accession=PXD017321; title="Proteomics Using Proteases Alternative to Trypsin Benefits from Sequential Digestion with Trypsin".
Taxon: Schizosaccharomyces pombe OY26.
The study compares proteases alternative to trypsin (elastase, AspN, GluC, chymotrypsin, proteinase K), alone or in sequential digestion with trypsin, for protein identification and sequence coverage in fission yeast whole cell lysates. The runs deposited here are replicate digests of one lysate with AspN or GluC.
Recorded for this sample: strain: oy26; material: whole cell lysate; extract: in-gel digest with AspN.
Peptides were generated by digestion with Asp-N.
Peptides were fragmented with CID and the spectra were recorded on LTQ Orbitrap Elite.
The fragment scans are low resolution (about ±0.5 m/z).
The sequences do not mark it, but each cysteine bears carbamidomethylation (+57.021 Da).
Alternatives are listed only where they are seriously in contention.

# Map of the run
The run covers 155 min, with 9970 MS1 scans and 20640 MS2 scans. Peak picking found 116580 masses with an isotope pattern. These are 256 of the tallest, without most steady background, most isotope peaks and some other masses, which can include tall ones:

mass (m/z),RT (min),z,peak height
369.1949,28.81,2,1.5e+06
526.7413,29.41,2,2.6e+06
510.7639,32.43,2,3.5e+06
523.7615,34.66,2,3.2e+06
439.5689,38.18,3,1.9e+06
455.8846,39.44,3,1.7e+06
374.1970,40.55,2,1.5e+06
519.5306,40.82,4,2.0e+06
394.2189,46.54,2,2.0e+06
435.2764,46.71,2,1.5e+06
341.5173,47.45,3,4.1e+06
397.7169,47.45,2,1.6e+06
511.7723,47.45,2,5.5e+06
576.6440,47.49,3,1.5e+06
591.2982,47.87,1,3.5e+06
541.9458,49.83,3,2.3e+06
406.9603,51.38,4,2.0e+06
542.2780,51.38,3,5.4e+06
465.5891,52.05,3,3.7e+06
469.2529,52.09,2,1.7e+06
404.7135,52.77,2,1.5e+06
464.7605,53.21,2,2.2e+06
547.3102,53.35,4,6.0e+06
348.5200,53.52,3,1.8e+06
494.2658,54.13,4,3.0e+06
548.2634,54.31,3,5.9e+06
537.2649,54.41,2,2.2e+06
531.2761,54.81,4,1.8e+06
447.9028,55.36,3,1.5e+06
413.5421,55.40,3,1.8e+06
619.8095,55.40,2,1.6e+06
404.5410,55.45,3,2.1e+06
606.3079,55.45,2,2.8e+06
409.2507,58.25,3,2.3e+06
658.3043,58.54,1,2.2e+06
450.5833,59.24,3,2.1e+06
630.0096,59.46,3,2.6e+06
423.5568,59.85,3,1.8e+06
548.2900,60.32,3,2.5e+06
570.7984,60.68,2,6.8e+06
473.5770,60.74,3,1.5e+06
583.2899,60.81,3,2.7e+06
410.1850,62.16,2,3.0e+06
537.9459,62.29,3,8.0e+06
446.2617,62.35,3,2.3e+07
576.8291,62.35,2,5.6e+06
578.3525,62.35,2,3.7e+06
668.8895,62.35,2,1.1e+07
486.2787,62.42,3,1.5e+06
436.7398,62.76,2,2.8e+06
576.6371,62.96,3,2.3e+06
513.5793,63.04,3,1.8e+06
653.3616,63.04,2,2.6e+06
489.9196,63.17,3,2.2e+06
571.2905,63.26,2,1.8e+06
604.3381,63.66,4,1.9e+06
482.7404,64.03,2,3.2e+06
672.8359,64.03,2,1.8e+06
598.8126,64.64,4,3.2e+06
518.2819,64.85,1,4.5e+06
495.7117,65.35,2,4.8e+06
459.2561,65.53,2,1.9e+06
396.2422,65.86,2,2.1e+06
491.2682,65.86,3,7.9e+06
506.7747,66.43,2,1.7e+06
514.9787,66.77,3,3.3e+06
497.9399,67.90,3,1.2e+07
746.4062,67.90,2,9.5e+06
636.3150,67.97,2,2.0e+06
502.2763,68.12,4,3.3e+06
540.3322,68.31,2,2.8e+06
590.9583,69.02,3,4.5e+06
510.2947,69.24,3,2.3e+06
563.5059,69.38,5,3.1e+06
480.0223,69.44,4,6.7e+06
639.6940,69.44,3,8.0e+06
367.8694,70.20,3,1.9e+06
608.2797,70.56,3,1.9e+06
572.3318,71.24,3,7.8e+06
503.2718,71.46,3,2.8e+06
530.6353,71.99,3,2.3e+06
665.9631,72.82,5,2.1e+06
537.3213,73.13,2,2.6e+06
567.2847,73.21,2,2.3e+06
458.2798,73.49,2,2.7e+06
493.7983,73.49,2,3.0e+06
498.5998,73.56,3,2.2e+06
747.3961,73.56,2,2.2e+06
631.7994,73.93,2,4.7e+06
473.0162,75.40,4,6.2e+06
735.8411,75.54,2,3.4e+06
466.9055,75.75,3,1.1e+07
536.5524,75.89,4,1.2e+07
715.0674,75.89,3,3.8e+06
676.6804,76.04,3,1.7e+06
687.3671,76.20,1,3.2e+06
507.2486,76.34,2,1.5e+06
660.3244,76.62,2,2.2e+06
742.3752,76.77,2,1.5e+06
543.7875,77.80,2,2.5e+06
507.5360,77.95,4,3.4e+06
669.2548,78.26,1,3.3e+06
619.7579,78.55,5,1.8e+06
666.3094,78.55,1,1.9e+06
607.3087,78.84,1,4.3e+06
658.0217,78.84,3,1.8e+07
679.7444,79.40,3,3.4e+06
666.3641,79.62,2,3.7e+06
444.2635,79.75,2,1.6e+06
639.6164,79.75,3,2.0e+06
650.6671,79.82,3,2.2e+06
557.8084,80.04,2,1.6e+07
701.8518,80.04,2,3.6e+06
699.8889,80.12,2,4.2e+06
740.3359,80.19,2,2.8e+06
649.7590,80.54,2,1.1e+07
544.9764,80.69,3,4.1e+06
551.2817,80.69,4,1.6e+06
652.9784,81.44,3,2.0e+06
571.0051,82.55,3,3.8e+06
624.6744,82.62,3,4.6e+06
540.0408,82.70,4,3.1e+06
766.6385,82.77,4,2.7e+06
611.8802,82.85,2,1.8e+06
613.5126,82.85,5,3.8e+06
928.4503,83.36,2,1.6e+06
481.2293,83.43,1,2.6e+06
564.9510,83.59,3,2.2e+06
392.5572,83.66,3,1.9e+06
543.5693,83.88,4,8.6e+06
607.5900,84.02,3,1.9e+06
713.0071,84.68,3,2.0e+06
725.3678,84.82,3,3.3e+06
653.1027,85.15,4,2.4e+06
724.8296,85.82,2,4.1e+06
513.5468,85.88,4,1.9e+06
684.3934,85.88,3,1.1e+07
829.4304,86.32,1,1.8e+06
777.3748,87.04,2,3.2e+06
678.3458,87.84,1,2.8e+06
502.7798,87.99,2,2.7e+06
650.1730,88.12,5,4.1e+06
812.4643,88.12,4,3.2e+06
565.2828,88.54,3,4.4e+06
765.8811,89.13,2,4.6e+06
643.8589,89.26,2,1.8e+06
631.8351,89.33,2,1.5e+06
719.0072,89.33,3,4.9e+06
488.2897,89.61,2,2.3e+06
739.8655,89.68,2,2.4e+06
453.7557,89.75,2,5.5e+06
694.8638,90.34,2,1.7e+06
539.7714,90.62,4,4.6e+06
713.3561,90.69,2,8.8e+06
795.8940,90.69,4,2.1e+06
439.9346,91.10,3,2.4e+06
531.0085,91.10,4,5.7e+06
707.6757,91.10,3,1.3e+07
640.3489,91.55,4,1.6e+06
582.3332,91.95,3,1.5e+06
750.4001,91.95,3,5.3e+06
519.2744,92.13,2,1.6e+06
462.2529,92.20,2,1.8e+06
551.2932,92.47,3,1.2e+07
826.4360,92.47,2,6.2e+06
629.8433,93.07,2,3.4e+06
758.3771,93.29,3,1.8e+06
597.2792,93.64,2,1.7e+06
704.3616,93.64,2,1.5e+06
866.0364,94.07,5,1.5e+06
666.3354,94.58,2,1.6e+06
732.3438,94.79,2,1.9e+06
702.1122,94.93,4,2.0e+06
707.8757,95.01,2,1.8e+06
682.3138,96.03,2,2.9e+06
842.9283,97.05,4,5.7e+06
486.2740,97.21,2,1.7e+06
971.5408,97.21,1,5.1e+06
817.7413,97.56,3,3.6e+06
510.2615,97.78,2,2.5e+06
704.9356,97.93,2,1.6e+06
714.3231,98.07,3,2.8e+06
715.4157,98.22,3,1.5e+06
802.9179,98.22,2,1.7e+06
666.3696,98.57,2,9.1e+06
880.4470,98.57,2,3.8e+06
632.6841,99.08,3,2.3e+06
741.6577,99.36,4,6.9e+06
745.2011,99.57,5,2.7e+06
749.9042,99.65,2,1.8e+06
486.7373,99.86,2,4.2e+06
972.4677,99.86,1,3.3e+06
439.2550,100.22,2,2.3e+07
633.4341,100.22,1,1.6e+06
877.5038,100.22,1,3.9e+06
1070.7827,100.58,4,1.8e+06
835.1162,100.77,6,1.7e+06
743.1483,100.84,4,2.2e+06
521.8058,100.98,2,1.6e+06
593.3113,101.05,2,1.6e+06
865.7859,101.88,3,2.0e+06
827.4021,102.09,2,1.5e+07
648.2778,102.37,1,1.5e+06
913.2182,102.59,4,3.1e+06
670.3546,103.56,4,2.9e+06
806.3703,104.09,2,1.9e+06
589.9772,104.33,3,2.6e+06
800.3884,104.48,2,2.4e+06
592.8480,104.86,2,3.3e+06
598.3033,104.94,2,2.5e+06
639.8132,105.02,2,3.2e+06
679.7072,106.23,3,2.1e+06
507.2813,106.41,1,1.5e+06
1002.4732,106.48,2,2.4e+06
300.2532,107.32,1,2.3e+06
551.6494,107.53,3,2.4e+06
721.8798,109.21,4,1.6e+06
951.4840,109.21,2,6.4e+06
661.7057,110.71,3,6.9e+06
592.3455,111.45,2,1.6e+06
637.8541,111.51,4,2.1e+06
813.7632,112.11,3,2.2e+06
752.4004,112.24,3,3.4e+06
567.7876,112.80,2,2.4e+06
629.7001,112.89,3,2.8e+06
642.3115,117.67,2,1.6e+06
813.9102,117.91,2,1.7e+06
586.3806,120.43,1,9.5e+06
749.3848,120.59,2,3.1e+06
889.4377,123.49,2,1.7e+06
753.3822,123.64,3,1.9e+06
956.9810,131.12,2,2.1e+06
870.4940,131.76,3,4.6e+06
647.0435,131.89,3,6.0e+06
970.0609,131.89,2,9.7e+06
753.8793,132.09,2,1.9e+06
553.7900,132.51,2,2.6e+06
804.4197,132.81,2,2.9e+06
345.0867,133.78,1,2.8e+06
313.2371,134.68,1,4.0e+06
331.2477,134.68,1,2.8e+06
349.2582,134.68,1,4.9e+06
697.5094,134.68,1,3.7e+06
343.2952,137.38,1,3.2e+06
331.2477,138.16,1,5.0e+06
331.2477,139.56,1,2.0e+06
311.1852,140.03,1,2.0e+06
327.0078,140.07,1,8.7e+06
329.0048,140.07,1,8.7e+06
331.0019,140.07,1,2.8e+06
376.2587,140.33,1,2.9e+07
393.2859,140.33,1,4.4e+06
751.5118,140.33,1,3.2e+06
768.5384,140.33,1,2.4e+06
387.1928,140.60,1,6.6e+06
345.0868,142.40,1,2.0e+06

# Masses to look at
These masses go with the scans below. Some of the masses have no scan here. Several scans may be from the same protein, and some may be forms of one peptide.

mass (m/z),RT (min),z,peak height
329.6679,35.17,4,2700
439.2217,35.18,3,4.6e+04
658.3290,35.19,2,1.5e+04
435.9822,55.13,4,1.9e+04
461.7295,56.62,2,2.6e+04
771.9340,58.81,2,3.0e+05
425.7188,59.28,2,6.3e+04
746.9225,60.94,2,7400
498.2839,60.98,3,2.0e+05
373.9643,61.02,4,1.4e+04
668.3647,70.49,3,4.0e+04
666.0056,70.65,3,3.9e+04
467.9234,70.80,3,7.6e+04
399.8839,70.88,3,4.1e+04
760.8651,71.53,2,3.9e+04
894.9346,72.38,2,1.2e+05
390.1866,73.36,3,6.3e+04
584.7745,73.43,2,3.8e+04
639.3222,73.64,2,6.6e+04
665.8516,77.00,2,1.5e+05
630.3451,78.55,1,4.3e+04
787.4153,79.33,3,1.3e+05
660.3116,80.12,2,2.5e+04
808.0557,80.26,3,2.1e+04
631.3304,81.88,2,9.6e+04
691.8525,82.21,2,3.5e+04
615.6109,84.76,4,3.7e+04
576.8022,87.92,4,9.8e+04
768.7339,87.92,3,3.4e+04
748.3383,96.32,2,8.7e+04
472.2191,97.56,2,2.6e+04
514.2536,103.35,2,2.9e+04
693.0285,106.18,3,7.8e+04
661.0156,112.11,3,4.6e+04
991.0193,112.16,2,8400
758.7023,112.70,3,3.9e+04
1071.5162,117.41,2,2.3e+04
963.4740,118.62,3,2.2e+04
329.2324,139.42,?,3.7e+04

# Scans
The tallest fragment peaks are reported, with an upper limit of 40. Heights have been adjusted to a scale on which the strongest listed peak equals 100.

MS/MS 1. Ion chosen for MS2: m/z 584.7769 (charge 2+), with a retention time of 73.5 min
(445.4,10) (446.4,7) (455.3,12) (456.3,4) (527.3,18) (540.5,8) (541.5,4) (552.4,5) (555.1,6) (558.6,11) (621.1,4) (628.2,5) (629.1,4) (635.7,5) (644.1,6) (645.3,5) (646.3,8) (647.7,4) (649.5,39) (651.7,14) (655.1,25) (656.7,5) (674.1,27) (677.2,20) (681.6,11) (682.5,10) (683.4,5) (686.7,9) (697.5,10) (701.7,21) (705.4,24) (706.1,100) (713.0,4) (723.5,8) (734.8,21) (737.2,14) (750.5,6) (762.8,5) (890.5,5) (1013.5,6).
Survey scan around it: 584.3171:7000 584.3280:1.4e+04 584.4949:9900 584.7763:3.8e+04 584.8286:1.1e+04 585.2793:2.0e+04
Assignments: 445.4 y4; 558.6 y5 +L; 705.4 y6 +F; 890.5 y8 +GK; 527.3 y9++ +Y; 1013.5 b9
Likeliest peptide: DYGKFLSAMH (confident)
Source protein: 26S proteasome regulatory subunit rpn10 (rpn10, O94444)

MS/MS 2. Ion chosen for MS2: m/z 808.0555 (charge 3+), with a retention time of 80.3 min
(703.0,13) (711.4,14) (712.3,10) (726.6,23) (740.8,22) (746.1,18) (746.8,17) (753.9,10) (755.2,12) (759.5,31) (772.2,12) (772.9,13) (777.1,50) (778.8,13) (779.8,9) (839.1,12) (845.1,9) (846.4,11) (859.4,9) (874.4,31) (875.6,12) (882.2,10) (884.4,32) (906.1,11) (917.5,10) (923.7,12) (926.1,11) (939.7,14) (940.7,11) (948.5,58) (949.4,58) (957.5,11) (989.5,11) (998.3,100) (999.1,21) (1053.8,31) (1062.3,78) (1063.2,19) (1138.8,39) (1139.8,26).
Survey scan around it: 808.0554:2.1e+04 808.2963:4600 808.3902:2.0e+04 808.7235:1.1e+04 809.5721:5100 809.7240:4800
Assignments: 711.4 y7; 874.4 y8 +Y; 726.6 y13++; 777.1 y14++ +T; 948.5 y17++ +ETL; 998.3 y18++ +V; 1062.3 y19++ +Q; 1053.8 b19++; 1138.8 b21++ +GL; 759.5 b21+++
Likeliest peptide: DAIQVETLTGDNKYYAEGHGLQ (fairly confident)
Source protein: Ubiquitin carboxyl-terminal hydrolase 15 (ubp15, Q9UTT1)

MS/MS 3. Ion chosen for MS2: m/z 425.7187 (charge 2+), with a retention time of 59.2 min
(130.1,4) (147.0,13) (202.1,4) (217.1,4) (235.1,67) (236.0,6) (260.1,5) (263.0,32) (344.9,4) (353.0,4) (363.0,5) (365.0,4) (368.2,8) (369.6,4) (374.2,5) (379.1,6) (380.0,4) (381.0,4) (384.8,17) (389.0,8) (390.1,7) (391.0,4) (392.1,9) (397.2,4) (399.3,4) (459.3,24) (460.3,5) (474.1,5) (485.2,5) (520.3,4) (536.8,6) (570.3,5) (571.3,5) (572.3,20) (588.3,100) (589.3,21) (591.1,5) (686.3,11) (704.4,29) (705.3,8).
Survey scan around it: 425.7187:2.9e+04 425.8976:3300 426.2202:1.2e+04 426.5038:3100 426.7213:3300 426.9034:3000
Assignments: 147.0 y1 +Q; 260.1 y2 +L; 459.3 y4 +KA; 588.3 y5 +E; 368.2 y6++ +F; 263.0 b2 +DF; 392.1 b3 +E; 520.3 b4 +K; 591.1 b5 +A; 704.4 b6 +L; 130.1 y1-NH3; 570.3 y5-H2O; 571.3 y5-NH3; 374.2 b3-H2O; 686.3 b6-H2O; 235.1 a2; 460.3 y4 isotope; 589.3 y5 isotope; 705.3 b6 isotope
Likeliest peptide: DFEKALQ (confident)
Source protein: Probable 26S proteasome regulatory subunit rpn6 (rpn6, Q9P7S2)

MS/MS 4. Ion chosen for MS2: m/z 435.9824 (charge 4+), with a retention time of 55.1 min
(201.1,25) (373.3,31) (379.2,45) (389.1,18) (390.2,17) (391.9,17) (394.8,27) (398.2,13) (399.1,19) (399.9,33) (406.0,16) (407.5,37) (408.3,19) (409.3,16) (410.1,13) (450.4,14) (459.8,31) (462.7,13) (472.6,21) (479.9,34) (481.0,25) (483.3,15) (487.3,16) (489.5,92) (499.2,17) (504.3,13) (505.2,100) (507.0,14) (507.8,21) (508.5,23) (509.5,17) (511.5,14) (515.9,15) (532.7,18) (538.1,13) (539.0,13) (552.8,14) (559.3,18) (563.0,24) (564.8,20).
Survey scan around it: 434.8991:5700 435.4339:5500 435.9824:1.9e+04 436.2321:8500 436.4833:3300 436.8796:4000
Assignments: 373.3 y3 +PEK; 399.9 y7++; 563.0 y9++ +YY; 505.2 y13+++; 507.8 b9++; 489.5 b13+++; 201.1 a2
Likeliest peptide: DLHGGHYYALIKPEK (confident)
Source protein: Ubiquitin carboxyl-terminal hydrolase 15 (ubp15, Q9UTT1)

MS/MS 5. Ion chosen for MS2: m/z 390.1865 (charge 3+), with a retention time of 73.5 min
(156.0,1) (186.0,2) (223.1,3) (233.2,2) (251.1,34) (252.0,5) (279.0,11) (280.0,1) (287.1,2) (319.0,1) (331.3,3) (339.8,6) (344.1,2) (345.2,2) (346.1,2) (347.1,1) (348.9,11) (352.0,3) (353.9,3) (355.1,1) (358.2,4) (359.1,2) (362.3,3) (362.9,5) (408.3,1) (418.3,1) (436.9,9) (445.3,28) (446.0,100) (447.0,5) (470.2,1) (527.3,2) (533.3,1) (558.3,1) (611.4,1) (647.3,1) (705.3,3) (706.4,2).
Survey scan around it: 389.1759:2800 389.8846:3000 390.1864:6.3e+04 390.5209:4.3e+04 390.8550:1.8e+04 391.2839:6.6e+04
The same neutral mass as scan 1, in a different charge state and at about the same time. Shared peaks include scan 1's y4, y5 and y6.
Assignments: 358.2 y3 +AMH; 445.3 y4 +S; 223.1 y4++; 558.3 y5 +L; 705.3 y6 +F; 446.0 y8++ +GK; 352.0 y9+++ +Y; 279.0 b2 +DY; 362.9 b6++; 436.9 y8-H2O++; 251.1 a2
Likeliest peptide: DYGKFLSAMH (confident)
Source protein: 26S proteasome regulatory subunit rpn10 (rpn10, O94444)

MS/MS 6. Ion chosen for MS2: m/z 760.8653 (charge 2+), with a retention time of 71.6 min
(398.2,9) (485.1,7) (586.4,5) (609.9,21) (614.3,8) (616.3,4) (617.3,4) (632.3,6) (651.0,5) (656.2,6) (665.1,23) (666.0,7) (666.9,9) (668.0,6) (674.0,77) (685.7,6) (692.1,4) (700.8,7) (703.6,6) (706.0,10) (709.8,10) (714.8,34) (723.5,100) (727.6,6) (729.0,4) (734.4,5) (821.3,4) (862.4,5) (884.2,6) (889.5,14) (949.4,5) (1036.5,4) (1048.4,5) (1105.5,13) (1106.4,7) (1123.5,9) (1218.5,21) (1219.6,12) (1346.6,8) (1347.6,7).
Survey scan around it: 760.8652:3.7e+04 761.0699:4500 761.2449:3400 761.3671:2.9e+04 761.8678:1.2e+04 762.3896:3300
Assignments: 889.5 y8; 1036.5 y9 +F; 1123.5 y10 +S; 398.2 b4; 485.1 b5 +S; 1105.5 b10; 1218.5 b11 +I; 609.9 b11++; 1346.6 b12 +Q; 674.0 b12++; 723.5 b13++ +V; 614.3 b6-H2O or y6-H2O; 1219.6 b11 isotope; 1347.6 b12 isotope
Likeliest peptide: DPNASFEKSEIQVG (confident)
Source protein: Ubiquitin carboxyl-terminal hydrolase 15 (ubp15, Q9UTT1)

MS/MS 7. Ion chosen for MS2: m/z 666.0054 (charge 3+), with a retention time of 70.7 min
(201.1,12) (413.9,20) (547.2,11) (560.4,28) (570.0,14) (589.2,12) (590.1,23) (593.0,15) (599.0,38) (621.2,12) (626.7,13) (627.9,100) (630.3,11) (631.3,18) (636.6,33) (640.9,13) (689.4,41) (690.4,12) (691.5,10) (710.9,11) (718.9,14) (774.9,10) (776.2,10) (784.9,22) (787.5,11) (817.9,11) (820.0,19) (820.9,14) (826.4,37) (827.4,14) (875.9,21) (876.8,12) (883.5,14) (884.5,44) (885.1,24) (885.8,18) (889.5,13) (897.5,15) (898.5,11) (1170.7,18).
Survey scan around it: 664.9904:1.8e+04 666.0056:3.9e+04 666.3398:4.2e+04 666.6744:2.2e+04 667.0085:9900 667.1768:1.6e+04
Assignments: 560.4 y5; 689.4 y6 +E; 826.4 y7 +H; 413.9 y7++; 897.5 y8 +A; 640.9 y12++; 784.9 y14++ +MR; 820.0 y15++ +A; 547.2 y15+++; 884.5 y16++ +E; 590.1 y16+++; 627.9 y17+++ +I; 787.5 b7; 1170.7 b11; 570.0 b15+++; 599.0 b16+++ +S; 636.6 b17+++ +L; 883.5 b8-NH3; 718.9 y13++ or b13++; 690.4 y6 isotope; 827.4 y7 isotope; 898.5 y8 isotope
Likeliest peptide: DIEAMRAIAQAHENRSLA (confident)
Source protein: Probable 26S proteasome regulatory subunit rpn6 (rpn6, Q9P7S2)

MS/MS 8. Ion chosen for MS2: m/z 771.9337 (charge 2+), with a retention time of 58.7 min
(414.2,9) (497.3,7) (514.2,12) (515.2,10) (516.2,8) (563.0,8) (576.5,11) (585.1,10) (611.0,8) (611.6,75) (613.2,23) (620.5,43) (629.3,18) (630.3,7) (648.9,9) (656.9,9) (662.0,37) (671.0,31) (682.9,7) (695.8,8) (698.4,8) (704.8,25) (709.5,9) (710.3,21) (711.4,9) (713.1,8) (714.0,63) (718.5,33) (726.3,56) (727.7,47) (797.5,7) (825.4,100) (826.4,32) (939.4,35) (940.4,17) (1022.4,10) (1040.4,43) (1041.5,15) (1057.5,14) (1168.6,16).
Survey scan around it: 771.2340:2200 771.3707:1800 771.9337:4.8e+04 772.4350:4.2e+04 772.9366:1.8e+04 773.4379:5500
Assignments: -
Likeliest peptide: unidentified

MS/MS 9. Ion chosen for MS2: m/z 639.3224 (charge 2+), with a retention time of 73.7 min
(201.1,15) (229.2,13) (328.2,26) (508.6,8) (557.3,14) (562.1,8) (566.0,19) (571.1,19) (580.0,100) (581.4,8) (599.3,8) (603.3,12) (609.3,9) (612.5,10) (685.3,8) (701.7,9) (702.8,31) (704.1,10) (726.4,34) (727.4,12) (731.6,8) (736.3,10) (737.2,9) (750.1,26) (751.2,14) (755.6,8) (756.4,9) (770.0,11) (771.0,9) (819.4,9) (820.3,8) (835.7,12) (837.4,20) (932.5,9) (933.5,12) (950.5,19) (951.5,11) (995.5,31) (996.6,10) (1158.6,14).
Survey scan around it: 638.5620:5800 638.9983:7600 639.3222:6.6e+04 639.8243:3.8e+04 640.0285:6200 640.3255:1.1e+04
Assignments: 736.3 y6; 837.4 y7 +T; 950.5 y8 +L; 229.2 b2 +DL; 328.2 b3 +V; 995.5 b9; 1158.6 b10 +Y; 580.0 b10++; 819.4 y7-H2O; 201.1 a2; 951.5 y8 isotope; 996.6 b9 isotope
Likeliest peptide: DLVLTTHTNYT (confident)
Source protein: Ubiquitin carboxyl-terminal hydrolase 15 (ubp15, Q9UTT1)

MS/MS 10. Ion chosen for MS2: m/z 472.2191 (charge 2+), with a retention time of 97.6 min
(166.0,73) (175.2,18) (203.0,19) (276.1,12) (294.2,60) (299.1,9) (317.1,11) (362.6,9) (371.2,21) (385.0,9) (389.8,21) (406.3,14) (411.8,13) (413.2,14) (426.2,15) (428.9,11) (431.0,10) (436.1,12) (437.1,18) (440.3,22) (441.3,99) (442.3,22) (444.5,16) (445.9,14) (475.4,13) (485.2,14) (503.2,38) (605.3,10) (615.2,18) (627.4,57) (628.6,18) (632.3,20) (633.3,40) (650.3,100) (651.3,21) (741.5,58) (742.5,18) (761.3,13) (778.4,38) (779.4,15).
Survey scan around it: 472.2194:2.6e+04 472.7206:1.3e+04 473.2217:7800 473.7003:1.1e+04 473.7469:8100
Assignments: 166.0 y1 +F; 294.2 y2 +K; 441.3 y3 +F; 627.4 y4 +W; 741.5 y5 +N; 371.2 y5++; 203.0 b2 +DS; 317.1 b3 +N; 503.2 b4 +W; 650.3 b5 +F; 778.4 b6 +K; 389.8 b6++; 276.1 y2-H2O; 299.1 b3-H2O; 485.2 b4-H2O; 632.3 b5-H2O; 633.3 b5-NH3; 761.3 b6-NH3; 175.2 a2; 442.3 y3 isotope; 651.3 b5 isotope; 742.5 y5 isotope; 779.4 b6 isotope
Likeliest peptide: DSNWFKF (confident)
Source protein: Ubiquitin carboxyl-terminal hydrolase 15 (ubp15, Q9UTT1)

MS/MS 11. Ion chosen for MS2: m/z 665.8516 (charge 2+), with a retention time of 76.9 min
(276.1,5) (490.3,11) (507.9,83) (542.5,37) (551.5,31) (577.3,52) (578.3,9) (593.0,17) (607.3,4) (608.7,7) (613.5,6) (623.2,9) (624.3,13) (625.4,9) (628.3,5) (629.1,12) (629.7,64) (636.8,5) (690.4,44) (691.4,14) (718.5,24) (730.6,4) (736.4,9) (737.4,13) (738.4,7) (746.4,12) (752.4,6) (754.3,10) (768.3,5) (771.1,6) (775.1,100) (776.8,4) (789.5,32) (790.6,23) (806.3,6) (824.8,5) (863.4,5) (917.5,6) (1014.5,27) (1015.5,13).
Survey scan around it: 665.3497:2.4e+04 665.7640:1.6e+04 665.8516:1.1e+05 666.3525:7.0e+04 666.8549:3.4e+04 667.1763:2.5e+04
Assignments: 276.1 y2 +TR; 490.3 y4 +TL; 577.3 y5 +S; 690.4 y6 +L; 789.5 y7 +V; 917.5 y8 +Q; 1014.5 y9 +P; 507.9 y9++; 551.5 y10++ +S; 754.3 b7; 542.5 y10-H2O++; 623.2 b6-H2O; 624.3 b6-NH3; 736.4 b7-H2O; 737.4 b7-NH3; 578.3 y5 isotope; 691.4 y6 isotope; 738.4 b7-NH3 isotope; 1015.5 y9 isotope
Likeliest peptide: DNSPQVLSTLTR (confident)
Source protein: 26S proteasome regulatory subunit rpn10 (rpn10, O94444)

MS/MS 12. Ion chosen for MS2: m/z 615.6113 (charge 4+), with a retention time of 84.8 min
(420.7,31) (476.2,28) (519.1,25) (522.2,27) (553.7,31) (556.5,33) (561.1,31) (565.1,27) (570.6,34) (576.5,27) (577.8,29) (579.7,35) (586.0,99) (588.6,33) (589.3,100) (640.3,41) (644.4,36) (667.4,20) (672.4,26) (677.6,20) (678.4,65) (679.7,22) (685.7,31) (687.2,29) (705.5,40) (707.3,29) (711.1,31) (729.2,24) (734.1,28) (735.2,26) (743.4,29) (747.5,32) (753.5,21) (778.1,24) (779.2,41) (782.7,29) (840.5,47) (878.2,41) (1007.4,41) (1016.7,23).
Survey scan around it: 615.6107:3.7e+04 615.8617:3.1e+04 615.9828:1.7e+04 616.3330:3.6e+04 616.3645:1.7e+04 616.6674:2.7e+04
Assignments: 705.5 y6; 556.5 b5; 476.2 b13+++; 778.1 b14++ +E; 519.1 b14+++; 878.2 b16++ +SI; 586.0 b16+++; 640.3 b17+++ +Y; 1016.7 b18++ +N; 678.4 b18+++; 753.5 b20+++ +PK; 840.5 b8-H2O
Likeliest peptide: [Acetyl]-SKANISSKLKKVVESIYNPKLA (fairly confident)
Source protein: Protein NIF3 homolog (SPCC126.12, O94404)

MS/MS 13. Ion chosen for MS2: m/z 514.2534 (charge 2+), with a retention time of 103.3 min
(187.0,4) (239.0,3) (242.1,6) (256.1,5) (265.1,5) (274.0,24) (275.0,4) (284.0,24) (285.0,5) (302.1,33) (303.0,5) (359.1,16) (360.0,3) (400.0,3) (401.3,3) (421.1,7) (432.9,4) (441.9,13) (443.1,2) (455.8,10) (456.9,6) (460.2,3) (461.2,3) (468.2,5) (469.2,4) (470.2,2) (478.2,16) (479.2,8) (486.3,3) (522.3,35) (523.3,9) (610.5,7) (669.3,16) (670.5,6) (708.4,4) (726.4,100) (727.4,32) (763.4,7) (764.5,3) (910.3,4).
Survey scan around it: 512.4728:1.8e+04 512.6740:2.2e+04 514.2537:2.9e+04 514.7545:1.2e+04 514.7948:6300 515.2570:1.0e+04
Assignments: 265.1 y2 +FV; 421.1 y3 +R; 522.3 y4 +T; 669.3 y5 +F; 726.4 y6 +G; 302.1 b2 +DW; 359.1 b3 +G; 763.4 b6 +FTR; 910.3 b7 +F; 455.8 b7++; 708.4 y6-H2O; 284.0 b2-H2O; 274.0 a2; 478.2 a4; 360.0 b3 isotope; 523.3 y4 isotope; 727.4 y6 isotope; 764.5 b6 isotope
Likeliest peptide: DWGFTRFV (confident)
Source protein: Ubiquitin carboxyl-terminal hydrolase 15 (ubp15, Q9UTT1)

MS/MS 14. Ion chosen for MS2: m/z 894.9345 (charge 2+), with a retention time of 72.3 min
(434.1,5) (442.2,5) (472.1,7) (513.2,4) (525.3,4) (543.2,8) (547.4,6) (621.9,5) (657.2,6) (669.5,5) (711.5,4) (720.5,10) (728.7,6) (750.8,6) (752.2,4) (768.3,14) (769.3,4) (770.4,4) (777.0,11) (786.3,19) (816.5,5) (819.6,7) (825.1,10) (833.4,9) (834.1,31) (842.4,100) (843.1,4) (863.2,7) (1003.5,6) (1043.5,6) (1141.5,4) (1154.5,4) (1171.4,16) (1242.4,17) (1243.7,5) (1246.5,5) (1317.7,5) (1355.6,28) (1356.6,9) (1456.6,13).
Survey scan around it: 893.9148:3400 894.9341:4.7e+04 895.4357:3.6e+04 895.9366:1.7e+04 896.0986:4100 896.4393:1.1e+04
Assignments: 434.1 y4; 547.4 y5 +L; 1003.5 y9; 1246.5 y11 +NE; 1317.7 y12 +A; 472.1 b4; 543.2 b5 +A; 657.2 b6 +N; 786.3 b7 +E; 1043.5 b9 +QE; 1171.4 b10 +Q; 1242.4 b11 +A; 1355.6 b12 +L; 1456.6 b13 +T; 842.4 b15++ +NL; 525.3 b5-H2O; 768.3 b7-H2O; 1154.5 b10-NH3; 777.0 b14-H2O++; 833.4 b15-H2O++; 1356.6 b12 isotope
Likeliest peptide: DEKVANEQEQALTNLS (confident)
Source protein: Probable 26S proteasome regulatory subunit rpn6 (rpn6, Q9P7S2)

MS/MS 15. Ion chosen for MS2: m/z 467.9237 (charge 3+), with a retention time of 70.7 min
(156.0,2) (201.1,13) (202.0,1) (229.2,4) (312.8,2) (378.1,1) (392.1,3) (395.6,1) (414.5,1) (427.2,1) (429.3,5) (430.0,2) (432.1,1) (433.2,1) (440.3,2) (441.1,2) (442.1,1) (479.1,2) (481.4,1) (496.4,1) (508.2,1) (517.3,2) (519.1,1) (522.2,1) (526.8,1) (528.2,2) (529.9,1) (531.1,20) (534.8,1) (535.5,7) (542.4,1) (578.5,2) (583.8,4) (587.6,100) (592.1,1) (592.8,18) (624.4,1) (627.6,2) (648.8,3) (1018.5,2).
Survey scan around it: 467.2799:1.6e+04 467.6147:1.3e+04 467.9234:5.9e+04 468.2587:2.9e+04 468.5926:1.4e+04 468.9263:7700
Assignments: 531.1 y8++; 587.6 y9++ +I; 392.1 y9+++; 229.2 b2 +DI; 578.5 y9-H2O++; 201.1 a2
Likeliest peptide: DIICFEKKLVH (confident)
Source protein: Ubiquitin carboxyl-terminal hydrolase 15 (ubp15, Q9UTT1)

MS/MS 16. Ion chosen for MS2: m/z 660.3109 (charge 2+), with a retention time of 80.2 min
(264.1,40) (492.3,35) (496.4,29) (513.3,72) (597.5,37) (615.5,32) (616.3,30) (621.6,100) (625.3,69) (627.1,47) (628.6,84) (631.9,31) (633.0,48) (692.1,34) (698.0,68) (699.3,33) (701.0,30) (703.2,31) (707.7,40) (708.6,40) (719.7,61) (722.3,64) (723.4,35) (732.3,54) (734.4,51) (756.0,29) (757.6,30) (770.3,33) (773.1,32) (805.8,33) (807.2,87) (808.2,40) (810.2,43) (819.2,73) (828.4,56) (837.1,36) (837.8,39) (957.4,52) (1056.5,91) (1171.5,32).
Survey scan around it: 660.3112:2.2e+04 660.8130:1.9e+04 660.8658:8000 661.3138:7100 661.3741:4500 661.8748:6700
Assignments: 264.1 y2 +NM; 492.3 y4 +EV; 692.1 y6 +AE; 807.2 y7 +D; 513.3 b5; 699.3 b7 +DA; 828.4 b8 +E; 957.4 b9 +E; 1056.5 b10 +V; 496.4 b5-NH3; 808.2 y7 isotope
Likeliest peptide: VLSNVDAEEVNM (confident)
Source protein: Ubiquitin carboxyl-terminal hydrolase 15 (ubp15, Q9UTT1)

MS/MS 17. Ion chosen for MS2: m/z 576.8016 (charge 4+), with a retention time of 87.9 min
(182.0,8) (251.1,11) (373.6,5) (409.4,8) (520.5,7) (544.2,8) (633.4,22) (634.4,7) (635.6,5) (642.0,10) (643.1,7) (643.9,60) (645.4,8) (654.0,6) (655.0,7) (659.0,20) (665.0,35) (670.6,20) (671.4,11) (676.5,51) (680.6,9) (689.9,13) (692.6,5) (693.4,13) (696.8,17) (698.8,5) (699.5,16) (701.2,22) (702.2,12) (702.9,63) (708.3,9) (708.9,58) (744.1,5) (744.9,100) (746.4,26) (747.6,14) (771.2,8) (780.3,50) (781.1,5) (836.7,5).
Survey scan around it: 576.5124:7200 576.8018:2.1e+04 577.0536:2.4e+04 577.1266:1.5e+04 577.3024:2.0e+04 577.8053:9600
Assignments: 182.0 y1 +Y; 744.9 y13++; 780.3 y14++ +A; 520.5 y14+++; 836.7 y15++ +L; 676.5 y18+++ +KPE; 746.4 b6; 373.6 b6++; 409.4 b7++ +A; 642.0 b17+++; 251.1 a2; 633.4 b5 or y17+++; 701.2 y12++ or y6-H2O
Likeliest peptide: DYKPELASDPIIRSHLSSLY (confident)
Source protein: Probable 26S proteasome regulatory subunit rpn6 (rpn6, Q9P7S2)

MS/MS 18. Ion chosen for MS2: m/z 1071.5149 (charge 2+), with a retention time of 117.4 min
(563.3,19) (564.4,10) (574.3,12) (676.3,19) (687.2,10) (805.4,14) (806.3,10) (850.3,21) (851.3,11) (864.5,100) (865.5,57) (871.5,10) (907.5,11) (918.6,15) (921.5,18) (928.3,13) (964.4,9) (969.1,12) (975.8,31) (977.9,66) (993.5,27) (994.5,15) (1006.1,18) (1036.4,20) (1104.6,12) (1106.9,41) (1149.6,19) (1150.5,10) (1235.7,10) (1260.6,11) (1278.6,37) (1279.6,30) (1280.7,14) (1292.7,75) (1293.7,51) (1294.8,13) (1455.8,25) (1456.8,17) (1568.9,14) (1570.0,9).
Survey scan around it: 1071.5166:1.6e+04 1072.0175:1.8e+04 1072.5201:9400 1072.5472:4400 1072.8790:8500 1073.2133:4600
Assignments: 864.5 y8; 993.5 y9 +E; 1106.9 y10 +L; 1235.7 y11 +E; 1292.7 y12 +G; 1455.8 y13 +Y; 1568.9 y14 +L; 574.3 b5; 687.2 b6 +L; 850.3 b7 +Y; 907.5 b8 +G; 1036.4 b9 +E; 1149.6 b10 +L; 1278.6 b11 +E; 1006.1 b18++; 1260.6 b11-H2O; 851.3 b7 isotope; 865.5 y8 isotope; 994.5 y9 isotope; 1150.5 b10 isotope; 1279.6 b11 isotope; 1293.7 y12 isotope; 1456.8 y13 isotope; 1570.0 y14 isotope
Likeliest peptide: DDDEVLYGELEPQSHILGL (confident)
Source protein: Ubiquitin carboxyl-terminal hydrolase 15 (ubp15, Q9UTT1)

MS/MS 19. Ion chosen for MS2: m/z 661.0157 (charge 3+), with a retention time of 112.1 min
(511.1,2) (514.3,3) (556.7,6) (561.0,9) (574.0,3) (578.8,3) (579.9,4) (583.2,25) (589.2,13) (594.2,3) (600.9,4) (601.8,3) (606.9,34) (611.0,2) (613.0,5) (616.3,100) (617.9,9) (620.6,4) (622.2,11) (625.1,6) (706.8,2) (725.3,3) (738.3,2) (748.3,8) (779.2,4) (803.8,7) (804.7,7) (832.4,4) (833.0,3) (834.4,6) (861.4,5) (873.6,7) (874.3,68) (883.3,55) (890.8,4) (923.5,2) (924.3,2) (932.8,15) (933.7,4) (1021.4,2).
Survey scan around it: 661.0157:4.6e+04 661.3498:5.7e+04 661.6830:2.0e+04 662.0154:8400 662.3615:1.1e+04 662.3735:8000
Assignments: 748.3 y7; 861.4 y8 +I; 779.2 b7; 1021.4 b9 +LE; 561.0 b10++ +V; 803.8 b14++; 832.4 b15++ +G; 883.3 b16++ +T; 589.2 b16+++; 932.8 b17++ +V; 622.2 b17+++; 583.2 b16-H2O+++ or b16-NH3+++
Likeliest peptide: DKTYEAALEVIKNMGTVV (confident)
Source protein: Probable 26S proteasome regulatory subunit rpn6 (rpn6, Q9P7S2)

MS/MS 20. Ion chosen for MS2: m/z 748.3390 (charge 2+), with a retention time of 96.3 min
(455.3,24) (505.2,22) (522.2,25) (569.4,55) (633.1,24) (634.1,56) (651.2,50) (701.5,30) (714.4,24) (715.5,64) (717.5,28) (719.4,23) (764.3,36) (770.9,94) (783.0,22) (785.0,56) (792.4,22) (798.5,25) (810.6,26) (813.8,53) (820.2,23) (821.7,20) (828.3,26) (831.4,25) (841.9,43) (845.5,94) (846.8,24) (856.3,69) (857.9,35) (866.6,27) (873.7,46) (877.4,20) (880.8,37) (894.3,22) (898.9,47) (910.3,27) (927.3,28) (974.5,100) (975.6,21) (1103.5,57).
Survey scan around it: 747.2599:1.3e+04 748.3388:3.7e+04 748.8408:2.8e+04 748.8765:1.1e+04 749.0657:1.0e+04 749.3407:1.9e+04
Assignments: 455.3 y4; 569.4 y5 +N; 845.5 y7 +IY; 974.5 y8 +E; 1103.5 y9 +E; 522.2 b4; 651.2 b5 +E; 764.3 b6 +I; 927.3 b7 +Y; 714.4 y6-H2O; 505.2 b4-NH3; 633.1 b5-H2O; 910.3 b7-NH3; 634.1 y10++ or b5-NH3; 975.6 y8 isotope
Likeliest peptide: DNYEEIYNSLVH (confident)
Source protein: Ubiquitin carboxyl-terminal hydrolase 15 (ubp15, Q9UTT1)

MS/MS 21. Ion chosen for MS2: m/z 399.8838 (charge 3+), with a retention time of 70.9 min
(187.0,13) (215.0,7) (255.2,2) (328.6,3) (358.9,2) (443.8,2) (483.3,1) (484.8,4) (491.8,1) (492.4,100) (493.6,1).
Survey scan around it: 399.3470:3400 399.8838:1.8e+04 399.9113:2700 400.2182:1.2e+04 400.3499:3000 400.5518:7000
Assignments: 492.4 y8++; 328.6 y8+++; 215.0 b2 +DV; 187.0 a2
Likeliest peptide: DVPFHVRNTL (fairly confident)
Source protein: Ubiquitin carboxyl-terminal hydrolase 15 (ubp15, Q9UTT1)

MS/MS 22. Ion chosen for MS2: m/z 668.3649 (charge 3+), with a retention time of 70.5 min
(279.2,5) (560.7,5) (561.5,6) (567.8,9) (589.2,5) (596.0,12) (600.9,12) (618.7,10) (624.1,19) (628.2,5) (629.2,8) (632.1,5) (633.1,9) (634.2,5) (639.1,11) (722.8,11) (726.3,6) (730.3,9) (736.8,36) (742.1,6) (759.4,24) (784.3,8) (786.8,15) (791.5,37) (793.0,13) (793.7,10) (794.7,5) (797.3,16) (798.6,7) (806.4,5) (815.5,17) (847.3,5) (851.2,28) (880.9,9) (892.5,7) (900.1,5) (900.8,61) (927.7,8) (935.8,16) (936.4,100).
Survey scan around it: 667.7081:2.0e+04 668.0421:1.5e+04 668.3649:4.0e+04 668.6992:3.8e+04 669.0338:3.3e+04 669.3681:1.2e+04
Assignments: 880.9 y16++; 560.7 b10++; 730.3 b13++ +PLQ; 786.8 b14++ +I; 851.2 b15++ +E; 567.8 b15+++; 900.8 b16++ +V; 936.4 b17++ +A
Likeliest peptide: DKFSGEKKSLPLQIEVAN (fairly confident)
Source protein: Probable 26S proteasome regulatory subunit rpn6 (rpn6, Q9P7S2)

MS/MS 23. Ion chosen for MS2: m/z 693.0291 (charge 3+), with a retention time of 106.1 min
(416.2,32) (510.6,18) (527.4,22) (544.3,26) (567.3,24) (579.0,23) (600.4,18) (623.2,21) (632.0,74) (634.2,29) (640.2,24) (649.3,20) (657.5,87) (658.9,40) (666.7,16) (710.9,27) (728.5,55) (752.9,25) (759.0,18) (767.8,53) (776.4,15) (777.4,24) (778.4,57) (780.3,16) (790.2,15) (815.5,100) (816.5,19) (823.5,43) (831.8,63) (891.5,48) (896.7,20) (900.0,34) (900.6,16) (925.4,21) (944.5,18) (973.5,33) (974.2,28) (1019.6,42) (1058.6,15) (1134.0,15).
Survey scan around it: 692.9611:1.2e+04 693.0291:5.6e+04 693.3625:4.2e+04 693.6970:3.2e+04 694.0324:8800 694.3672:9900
Assignments: 416.2 y3 +HFI; 544.3 y4 +Q; 657.5 y5 +L; 728.5 y6 +A; 815.5 y7 +S; 944.5 y8 +E; 1058.6 y9 +N; 925.4 y16++; 778.4 b7; 891.5 b8 +L; 1019.6 b9 +Q; 510.6 b9++; 567.3 b10++ +N; 632.0 b11++ +E; 710.9 b13++ +SA; 767.8 b14++ +L; 831.8 b15++ +Q; 900.0 b16++ +H; 600.4 b16+++; 973.5 b17++ +F; 527.4 y4-NH3; 816.5 y7 isotope
Likeliest peptide: DIIHIGELQNESALQHFI (confident)
Source protein: 26S proteasome regulatory subunit rpn10 (rpn10, O94444)

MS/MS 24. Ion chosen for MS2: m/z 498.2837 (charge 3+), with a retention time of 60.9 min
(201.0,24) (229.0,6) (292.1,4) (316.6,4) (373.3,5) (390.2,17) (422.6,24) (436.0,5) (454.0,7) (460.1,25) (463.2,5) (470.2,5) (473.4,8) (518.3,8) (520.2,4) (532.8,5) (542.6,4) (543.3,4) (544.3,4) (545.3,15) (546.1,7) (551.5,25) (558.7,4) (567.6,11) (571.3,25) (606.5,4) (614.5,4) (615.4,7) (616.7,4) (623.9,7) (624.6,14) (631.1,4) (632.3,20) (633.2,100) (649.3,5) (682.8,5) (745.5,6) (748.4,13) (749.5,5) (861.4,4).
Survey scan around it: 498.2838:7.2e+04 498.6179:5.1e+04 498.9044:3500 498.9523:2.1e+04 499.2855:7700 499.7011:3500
Assignments: 390.2 y4; 518.3 y5 +K; 745.5 y7 +LN; 551.5 y10++ +KEV; 633.2 y11++ +Y; 460.1 y12+++ +L; 229.0 b2 +DL; 520.2 b4 +YK; 649.3 b5 +E; 748.4 b6 +V; 861.4 b7 +L; 623.9 y11-H2O++; 201.0 a2; 632.3 y6 or b5-NH3; 749.5 b6 isotope
Likeliest peptide: DLYKEVLNKGVSK (confident)
Source protein: Probable 26S proteasome regulatory subunit rpn6 (rpn6, Q9P7S2)

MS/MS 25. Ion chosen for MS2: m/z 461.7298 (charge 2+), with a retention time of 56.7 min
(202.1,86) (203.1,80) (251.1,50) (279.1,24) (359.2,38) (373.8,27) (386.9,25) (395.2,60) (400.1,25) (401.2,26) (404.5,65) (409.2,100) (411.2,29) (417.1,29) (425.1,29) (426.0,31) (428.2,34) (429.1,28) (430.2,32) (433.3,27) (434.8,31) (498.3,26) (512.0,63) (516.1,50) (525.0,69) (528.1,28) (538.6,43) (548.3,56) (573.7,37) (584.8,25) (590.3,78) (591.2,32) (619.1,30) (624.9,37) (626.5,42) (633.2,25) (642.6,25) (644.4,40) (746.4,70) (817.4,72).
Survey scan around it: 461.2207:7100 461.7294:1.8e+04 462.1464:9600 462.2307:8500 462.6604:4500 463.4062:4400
Assignments: 516.1 y5; 644.4 y6 +K; 404.5 y7++ +Y; 279.1 b2 +DY; 633.2 b5 +KPE; 746.4 b6 +L; 373.8 b6++; 817.4 b7 +A; 401.2 y4-H2O; 498.3 y5-H2O; 251.1 a2
Likeliest peptide: DYKPELAS (fairly confident)
Source protein: Probable 26S proteasome regulatory subunit rpn6 (rpn6, Q9P7S2)

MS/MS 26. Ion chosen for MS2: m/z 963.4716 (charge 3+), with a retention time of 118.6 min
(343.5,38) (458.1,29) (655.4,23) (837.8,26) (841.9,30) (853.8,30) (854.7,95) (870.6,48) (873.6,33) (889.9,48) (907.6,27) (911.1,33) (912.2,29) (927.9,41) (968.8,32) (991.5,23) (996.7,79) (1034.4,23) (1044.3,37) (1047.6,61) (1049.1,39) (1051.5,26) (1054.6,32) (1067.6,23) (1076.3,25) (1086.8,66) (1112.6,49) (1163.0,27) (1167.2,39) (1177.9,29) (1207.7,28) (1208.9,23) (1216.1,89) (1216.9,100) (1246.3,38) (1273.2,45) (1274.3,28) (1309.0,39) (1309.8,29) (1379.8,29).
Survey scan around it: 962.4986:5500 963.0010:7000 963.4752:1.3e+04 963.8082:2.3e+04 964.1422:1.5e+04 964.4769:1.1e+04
Assignments: 458.1 y4; 854.7 b17++; 1216.1 b23++; 1034.4 b10-H2O; 1047.6 b20-H2O++
Likeliest peptide: DLVNQSPIGQGVVASQNQFEYGVDPNL (tentative)
Source protein: 26S proteasome regulatory subunit rpn10 (rpn10, O94444), if the peptide is right

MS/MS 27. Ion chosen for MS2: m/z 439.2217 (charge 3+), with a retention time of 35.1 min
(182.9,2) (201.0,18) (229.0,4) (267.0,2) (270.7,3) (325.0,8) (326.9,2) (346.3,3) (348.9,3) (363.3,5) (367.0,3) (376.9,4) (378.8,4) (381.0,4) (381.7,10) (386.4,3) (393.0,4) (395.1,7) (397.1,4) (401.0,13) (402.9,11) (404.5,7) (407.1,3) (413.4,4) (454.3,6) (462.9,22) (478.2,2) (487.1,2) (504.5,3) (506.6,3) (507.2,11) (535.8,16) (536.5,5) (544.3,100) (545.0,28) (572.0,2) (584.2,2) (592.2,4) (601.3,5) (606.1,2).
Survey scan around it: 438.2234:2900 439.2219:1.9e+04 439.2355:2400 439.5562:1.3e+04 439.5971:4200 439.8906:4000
Assignments: 413.4 y6++; 462.9 y7++ +V; 544.3 y8++ +Y; 401.0 y9+++ +L; 229.0 b2 +DL; 201.0 a2
Likeliest peptide: DLYVRENRHN (confident)
Source protein: Probable 26S proteasome regulatory subunit rpn6 (rpn6, Q9P7S2)

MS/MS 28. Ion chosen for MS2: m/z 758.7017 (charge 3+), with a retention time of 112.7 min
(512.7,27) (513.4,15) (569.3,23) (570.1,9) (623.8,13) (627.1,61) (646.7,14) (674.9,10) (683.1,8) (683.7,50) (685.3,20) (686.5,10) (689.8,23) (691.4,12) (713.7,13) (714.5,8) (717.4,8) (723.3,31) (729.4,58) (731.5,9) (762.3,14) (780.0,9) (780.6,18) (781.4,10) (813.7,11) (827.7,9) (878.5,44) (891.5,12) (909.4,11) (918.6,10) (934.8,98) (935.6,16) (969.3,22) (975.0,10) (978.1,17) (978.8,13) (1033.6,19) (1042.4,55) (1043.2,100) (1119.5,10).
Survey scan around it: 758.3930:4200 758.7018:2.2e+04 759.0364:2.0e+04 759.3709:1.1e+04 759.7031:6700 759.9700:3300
Assignments: 780.6 y7; 685.3 b5; 627.1 b10++; 934.8 b15++; 623.8 b15+++; 978.1 b16++ +S; 1042.4 b17++ +E; 729.4 b18+++ +T; 969.3 b16-H2O++; 683.7 b11++ or y6; 686.5 b5 isotope; 781.4 y7 isotope
Likeliest peptide: DRHEFPLEIDLEPYLSETA (confident)
Source protein: Ubiquitin carboxyl-terminal hydrolase 15 (ubp15, Q9UTT1)

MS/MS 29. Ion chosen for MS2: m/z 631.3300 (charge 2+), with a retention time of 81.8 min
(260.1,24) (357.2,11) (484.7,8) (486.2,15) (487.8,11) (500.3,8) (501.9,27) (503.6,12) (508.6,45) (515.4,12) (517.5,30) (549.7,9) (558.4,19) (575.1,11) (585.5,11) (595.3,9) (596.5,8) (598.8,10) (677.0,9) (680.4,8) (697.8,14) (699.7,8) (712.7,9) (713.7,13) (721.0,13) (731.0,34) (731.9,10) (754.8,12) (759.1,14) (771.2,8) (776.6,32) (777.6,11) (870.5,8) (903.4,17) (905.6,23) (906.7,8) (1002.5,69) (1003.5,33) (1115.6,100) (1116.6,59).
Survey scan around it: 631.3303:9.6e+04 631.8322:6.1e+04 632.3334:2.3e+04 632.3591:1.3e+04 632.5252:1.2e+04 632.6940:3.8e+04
Assignments: 260.1 y2 +LQ; 515.4 y4 +RV; 776.6 y6 +FN; 905.6 y7 +E; 517.5 y8++ +Q; 357.2 b3 +DIQ; 486.2 b4 +E; 903.4 b7 +FNR; 1002.5 b8 +V; 501.9 b8++; 1115.6 b9 +L; 558.4 b9++; 777.6 y6 isotope; 906.7 y7 isotope; 1003.5 b8 isotope; 1116.6 b9 isotope
Likeliest peptide: DIQEFNRVLQ (confident)
Source protein: Ubiquitin carboxyl-terminal hydrolase 15 (ubp15, Q9UTT1)

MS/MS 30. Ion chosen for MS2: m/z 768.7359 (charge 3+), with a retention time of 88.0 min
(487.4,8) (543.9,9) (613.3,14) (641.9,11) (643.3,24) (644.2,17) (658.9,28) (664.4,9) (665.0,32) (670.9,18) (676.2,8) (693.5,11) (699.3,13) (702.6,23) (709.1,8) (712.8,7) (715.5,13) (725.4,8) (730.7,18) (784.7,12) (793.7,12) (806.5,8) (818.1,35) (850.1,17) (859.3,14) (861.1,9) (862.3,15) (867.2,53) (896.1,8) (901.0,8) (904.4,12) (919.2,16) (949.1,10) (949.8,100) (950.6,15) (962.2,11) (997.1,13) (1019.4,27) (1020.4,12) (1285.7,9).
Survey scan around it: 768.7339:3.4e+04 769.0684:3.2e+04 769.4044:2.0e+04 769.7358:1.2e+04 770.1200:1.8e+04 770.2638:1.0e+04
Assignments: 806.5 y7; 1285.7 y11; 643.3 y11++; 901.0 y16++; 949.8 y17++ +P; 676.2 y18+++ +K; 730.7 y19+++ +Y; 904.4 b8; 1019.4 b9 +D; 793.7 b14++; 862.3 b15++ +H; 962.2 b17++ +LS; 641.9 b17+++; 670.9 b18+++ +S; 1020.4 b9 isotope
Likeliest peptide: DYKPELASDPIIRSHLSSLY (fairly confident)
Source protein: Probable 26S proteasome regulatory subunit rpn6 (rpn6, Q9P7S2)

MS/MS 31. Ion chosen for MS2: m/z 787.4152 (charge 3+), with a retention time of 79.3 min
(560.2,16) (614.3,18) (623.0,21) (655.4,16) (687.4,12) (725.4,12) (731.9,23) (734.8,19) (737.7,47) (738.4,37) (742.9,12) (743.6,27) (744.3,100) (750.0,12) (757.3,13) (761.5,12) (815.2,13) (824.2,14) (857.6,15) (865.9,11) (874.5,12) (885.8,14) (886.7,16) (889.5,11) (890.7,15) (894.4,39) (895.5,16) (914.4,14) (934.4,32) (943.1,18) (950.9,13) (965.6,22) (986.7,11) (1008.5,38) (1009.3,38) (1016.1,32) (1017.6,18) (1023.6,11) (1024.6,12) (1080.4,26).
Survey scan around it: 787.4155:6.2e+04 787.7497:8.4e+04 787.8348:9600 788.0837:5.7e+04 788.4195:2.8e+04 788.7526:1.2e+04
Assignments: 889.5 y8; 1017.6 y9 +K; 1008.5 y19++; 761.5 b7; 874.5 b8 +L; 623.0 b12++; 894.4 b17++; 950.9 b18++ +I
Likeliest peptide: [Acetyl]-SSKSSLELANNAVKSNDIEKAI (fairly confident)
Source protein: Probable 26S proteasome regulatory subunit rpn6 (rpn6, Q9P7S2)

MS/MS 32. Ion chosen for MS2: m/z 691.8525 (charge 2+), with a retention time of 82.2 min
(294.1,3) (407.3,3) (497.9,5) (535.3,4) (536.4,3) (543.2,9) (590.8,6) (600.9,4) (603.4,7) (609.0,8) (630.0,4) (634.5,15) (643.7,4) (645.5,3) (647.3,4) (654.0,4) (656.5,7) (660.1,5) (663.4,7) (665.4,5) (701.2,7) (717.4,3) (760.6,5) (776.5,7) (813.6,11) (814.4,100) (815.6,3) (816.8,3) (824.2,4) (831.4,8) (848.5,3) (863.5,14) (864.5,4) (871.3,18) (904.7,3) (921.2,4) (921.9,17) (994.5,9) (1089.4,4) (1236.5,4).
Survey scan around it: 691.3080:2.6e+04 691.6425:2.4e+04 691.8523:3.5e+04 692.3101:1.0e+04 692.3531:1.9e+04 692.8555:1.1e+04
Assignments: 294.1 y2 +FK; 407.3 y3 +L; 535.3 y4 +K; 663.4 y5 +Q; 776.5 y6 +L; 863.5 y7 +S; 994.5 y8 +M; 497.9 y8++; 590.8 y10++ +GE; 634.5 y11++ +S; 1089.4 b10; 1236.5 b11 +F; 831.4 b8-NH3; 864.5 y7 isotope
Likeliest peptide: DSGEMSLQKLFK (confident)
Source protein: 26S proteasome regulatory subunit 8 homolog (let1, P41836)

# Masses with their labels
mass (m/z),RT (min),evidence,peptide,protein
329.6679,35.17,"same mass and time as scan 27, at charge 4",DLYVRENRHN,rpn6
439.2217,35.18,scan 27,DLYVRENRHN,rpn6
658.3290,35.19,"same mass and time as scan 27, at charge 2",DLYVRENRHN,rpn6
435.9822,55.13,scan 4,DLHGGHYYALIKPEK,ubp15
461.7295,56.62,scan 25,DYKPELAS,rpn6
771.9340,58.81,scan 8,not assigned,-
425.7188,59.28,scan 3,DFEKALQ,rpn6
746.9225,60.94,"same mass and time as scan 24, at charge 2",DLYKEVLNKGVSK,rpn6
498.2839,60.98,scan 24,DLYKEVLNKGVSK,rpn6
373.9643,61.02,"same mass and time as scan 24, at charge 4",DLYKEVLNKGVSK,rpn6
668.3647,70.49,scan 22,DKFSGEKKSLPLQIEVAN,rpn6
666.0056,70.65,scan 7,DIEAMRAIAQAHENRSLA,rpn6
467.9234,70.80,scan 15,DIICFEKKLVH,ubp15
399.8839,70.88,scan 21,DVPFHVRNTL,ubp15
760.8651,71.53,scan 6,DPNASFEKSEIQVG,ubp15
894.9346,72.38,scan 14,DEKVANEQEQALTNLS,rpn6
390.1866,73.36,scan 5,DYGKFLSAMH,rpn10
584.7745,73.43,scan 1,DYGKFLSAMH,rpn10
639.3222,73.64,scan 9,DLVLTTHTNYT,ubp15
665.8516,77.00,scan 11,DNSPQVLSTLTR,rpn10
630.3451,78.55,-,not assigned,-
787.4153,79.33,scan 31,[Acetyl]-SSKSSLELANNAVKSNDIEKAI,rpn6
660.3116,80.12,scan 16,VLSNVDAEEVNM,ubp15
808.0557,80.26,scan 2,DAIQVETLTGDNKYYAEGHGLQ,ubp15
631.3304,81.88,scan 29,DIQEFNRVLQ,ubp15
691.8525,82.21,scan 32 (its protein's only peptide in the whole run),DSGEMSLQKLFK,let1 (rests on one peptide)
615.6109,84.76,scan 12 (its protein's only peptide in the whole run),[Acetyl]-SKANISSKLKKVVESIYNPKLA,SPCC126.12 (rests on one peptide)
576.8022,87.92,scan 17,DYKPELASDPIIRSHLSSLY,rpn6
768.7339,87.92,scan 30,DYKPELASDPIIRSHLSSLY,rpn6
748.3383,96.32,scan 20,DNYEEIYNSLVH,ubp15
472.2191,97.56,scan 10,DSNWFKF,ubp15
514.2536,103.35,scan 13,DWGFTRFV,ubp15
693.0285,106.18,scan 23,DIIHIGELQNESALQHFI,rpn10
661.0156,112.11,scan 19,DKTYEAALEVIKNMGTVV,rpn6
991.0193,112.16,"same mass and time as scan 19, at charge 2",DKTYEAALEVIKNMGTVV,rpn6
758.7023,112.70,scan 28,DRHEFPLEIDLEPYLSETA,ubp15
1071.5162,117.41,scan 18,DDDEVLYGELEPQSHILGL,ubp15
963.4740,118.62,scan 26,DLVNQSPIGQGVVASQNQFEYGVDPNL (uncertain),"rpn10, if the peptide is right"
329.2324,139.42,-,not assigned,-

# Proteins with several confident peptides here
- Scans 1, 5, 11 and 23: 3 peptides of 26S proteasome regulatory subunit rpn10 (rpn10, O94444). These scans cover residues 56-77 and 140-157 of its 243 residues. Scan 26 may belong here too.
- Scans 2, 4, 6, 9, 10, 13, 15, 16, 18, 20, 21, 28 and 29: 13 peptides of Ubiquitin carboxyl-terminal hydrolase 15 (ubp15, Q9UTT1). These scans cover residues 2-13, 30-41, 169-176, 311-320, 382-403, 439-457, 476-497, 559-568, 777-801, 843-853 and 1090-1108 of its 1129 residues.
- Scans 3, 7, 14, 17, 19, 22, 24, 25, 27, 30 and 31: 10 peptides of Probable 26S proteasome regulatory subunit rpn6 (rpn6, Q9P7S2). These scans cover residues 2-62, 92-109, 281-325 and 392-409 of its 421 residues.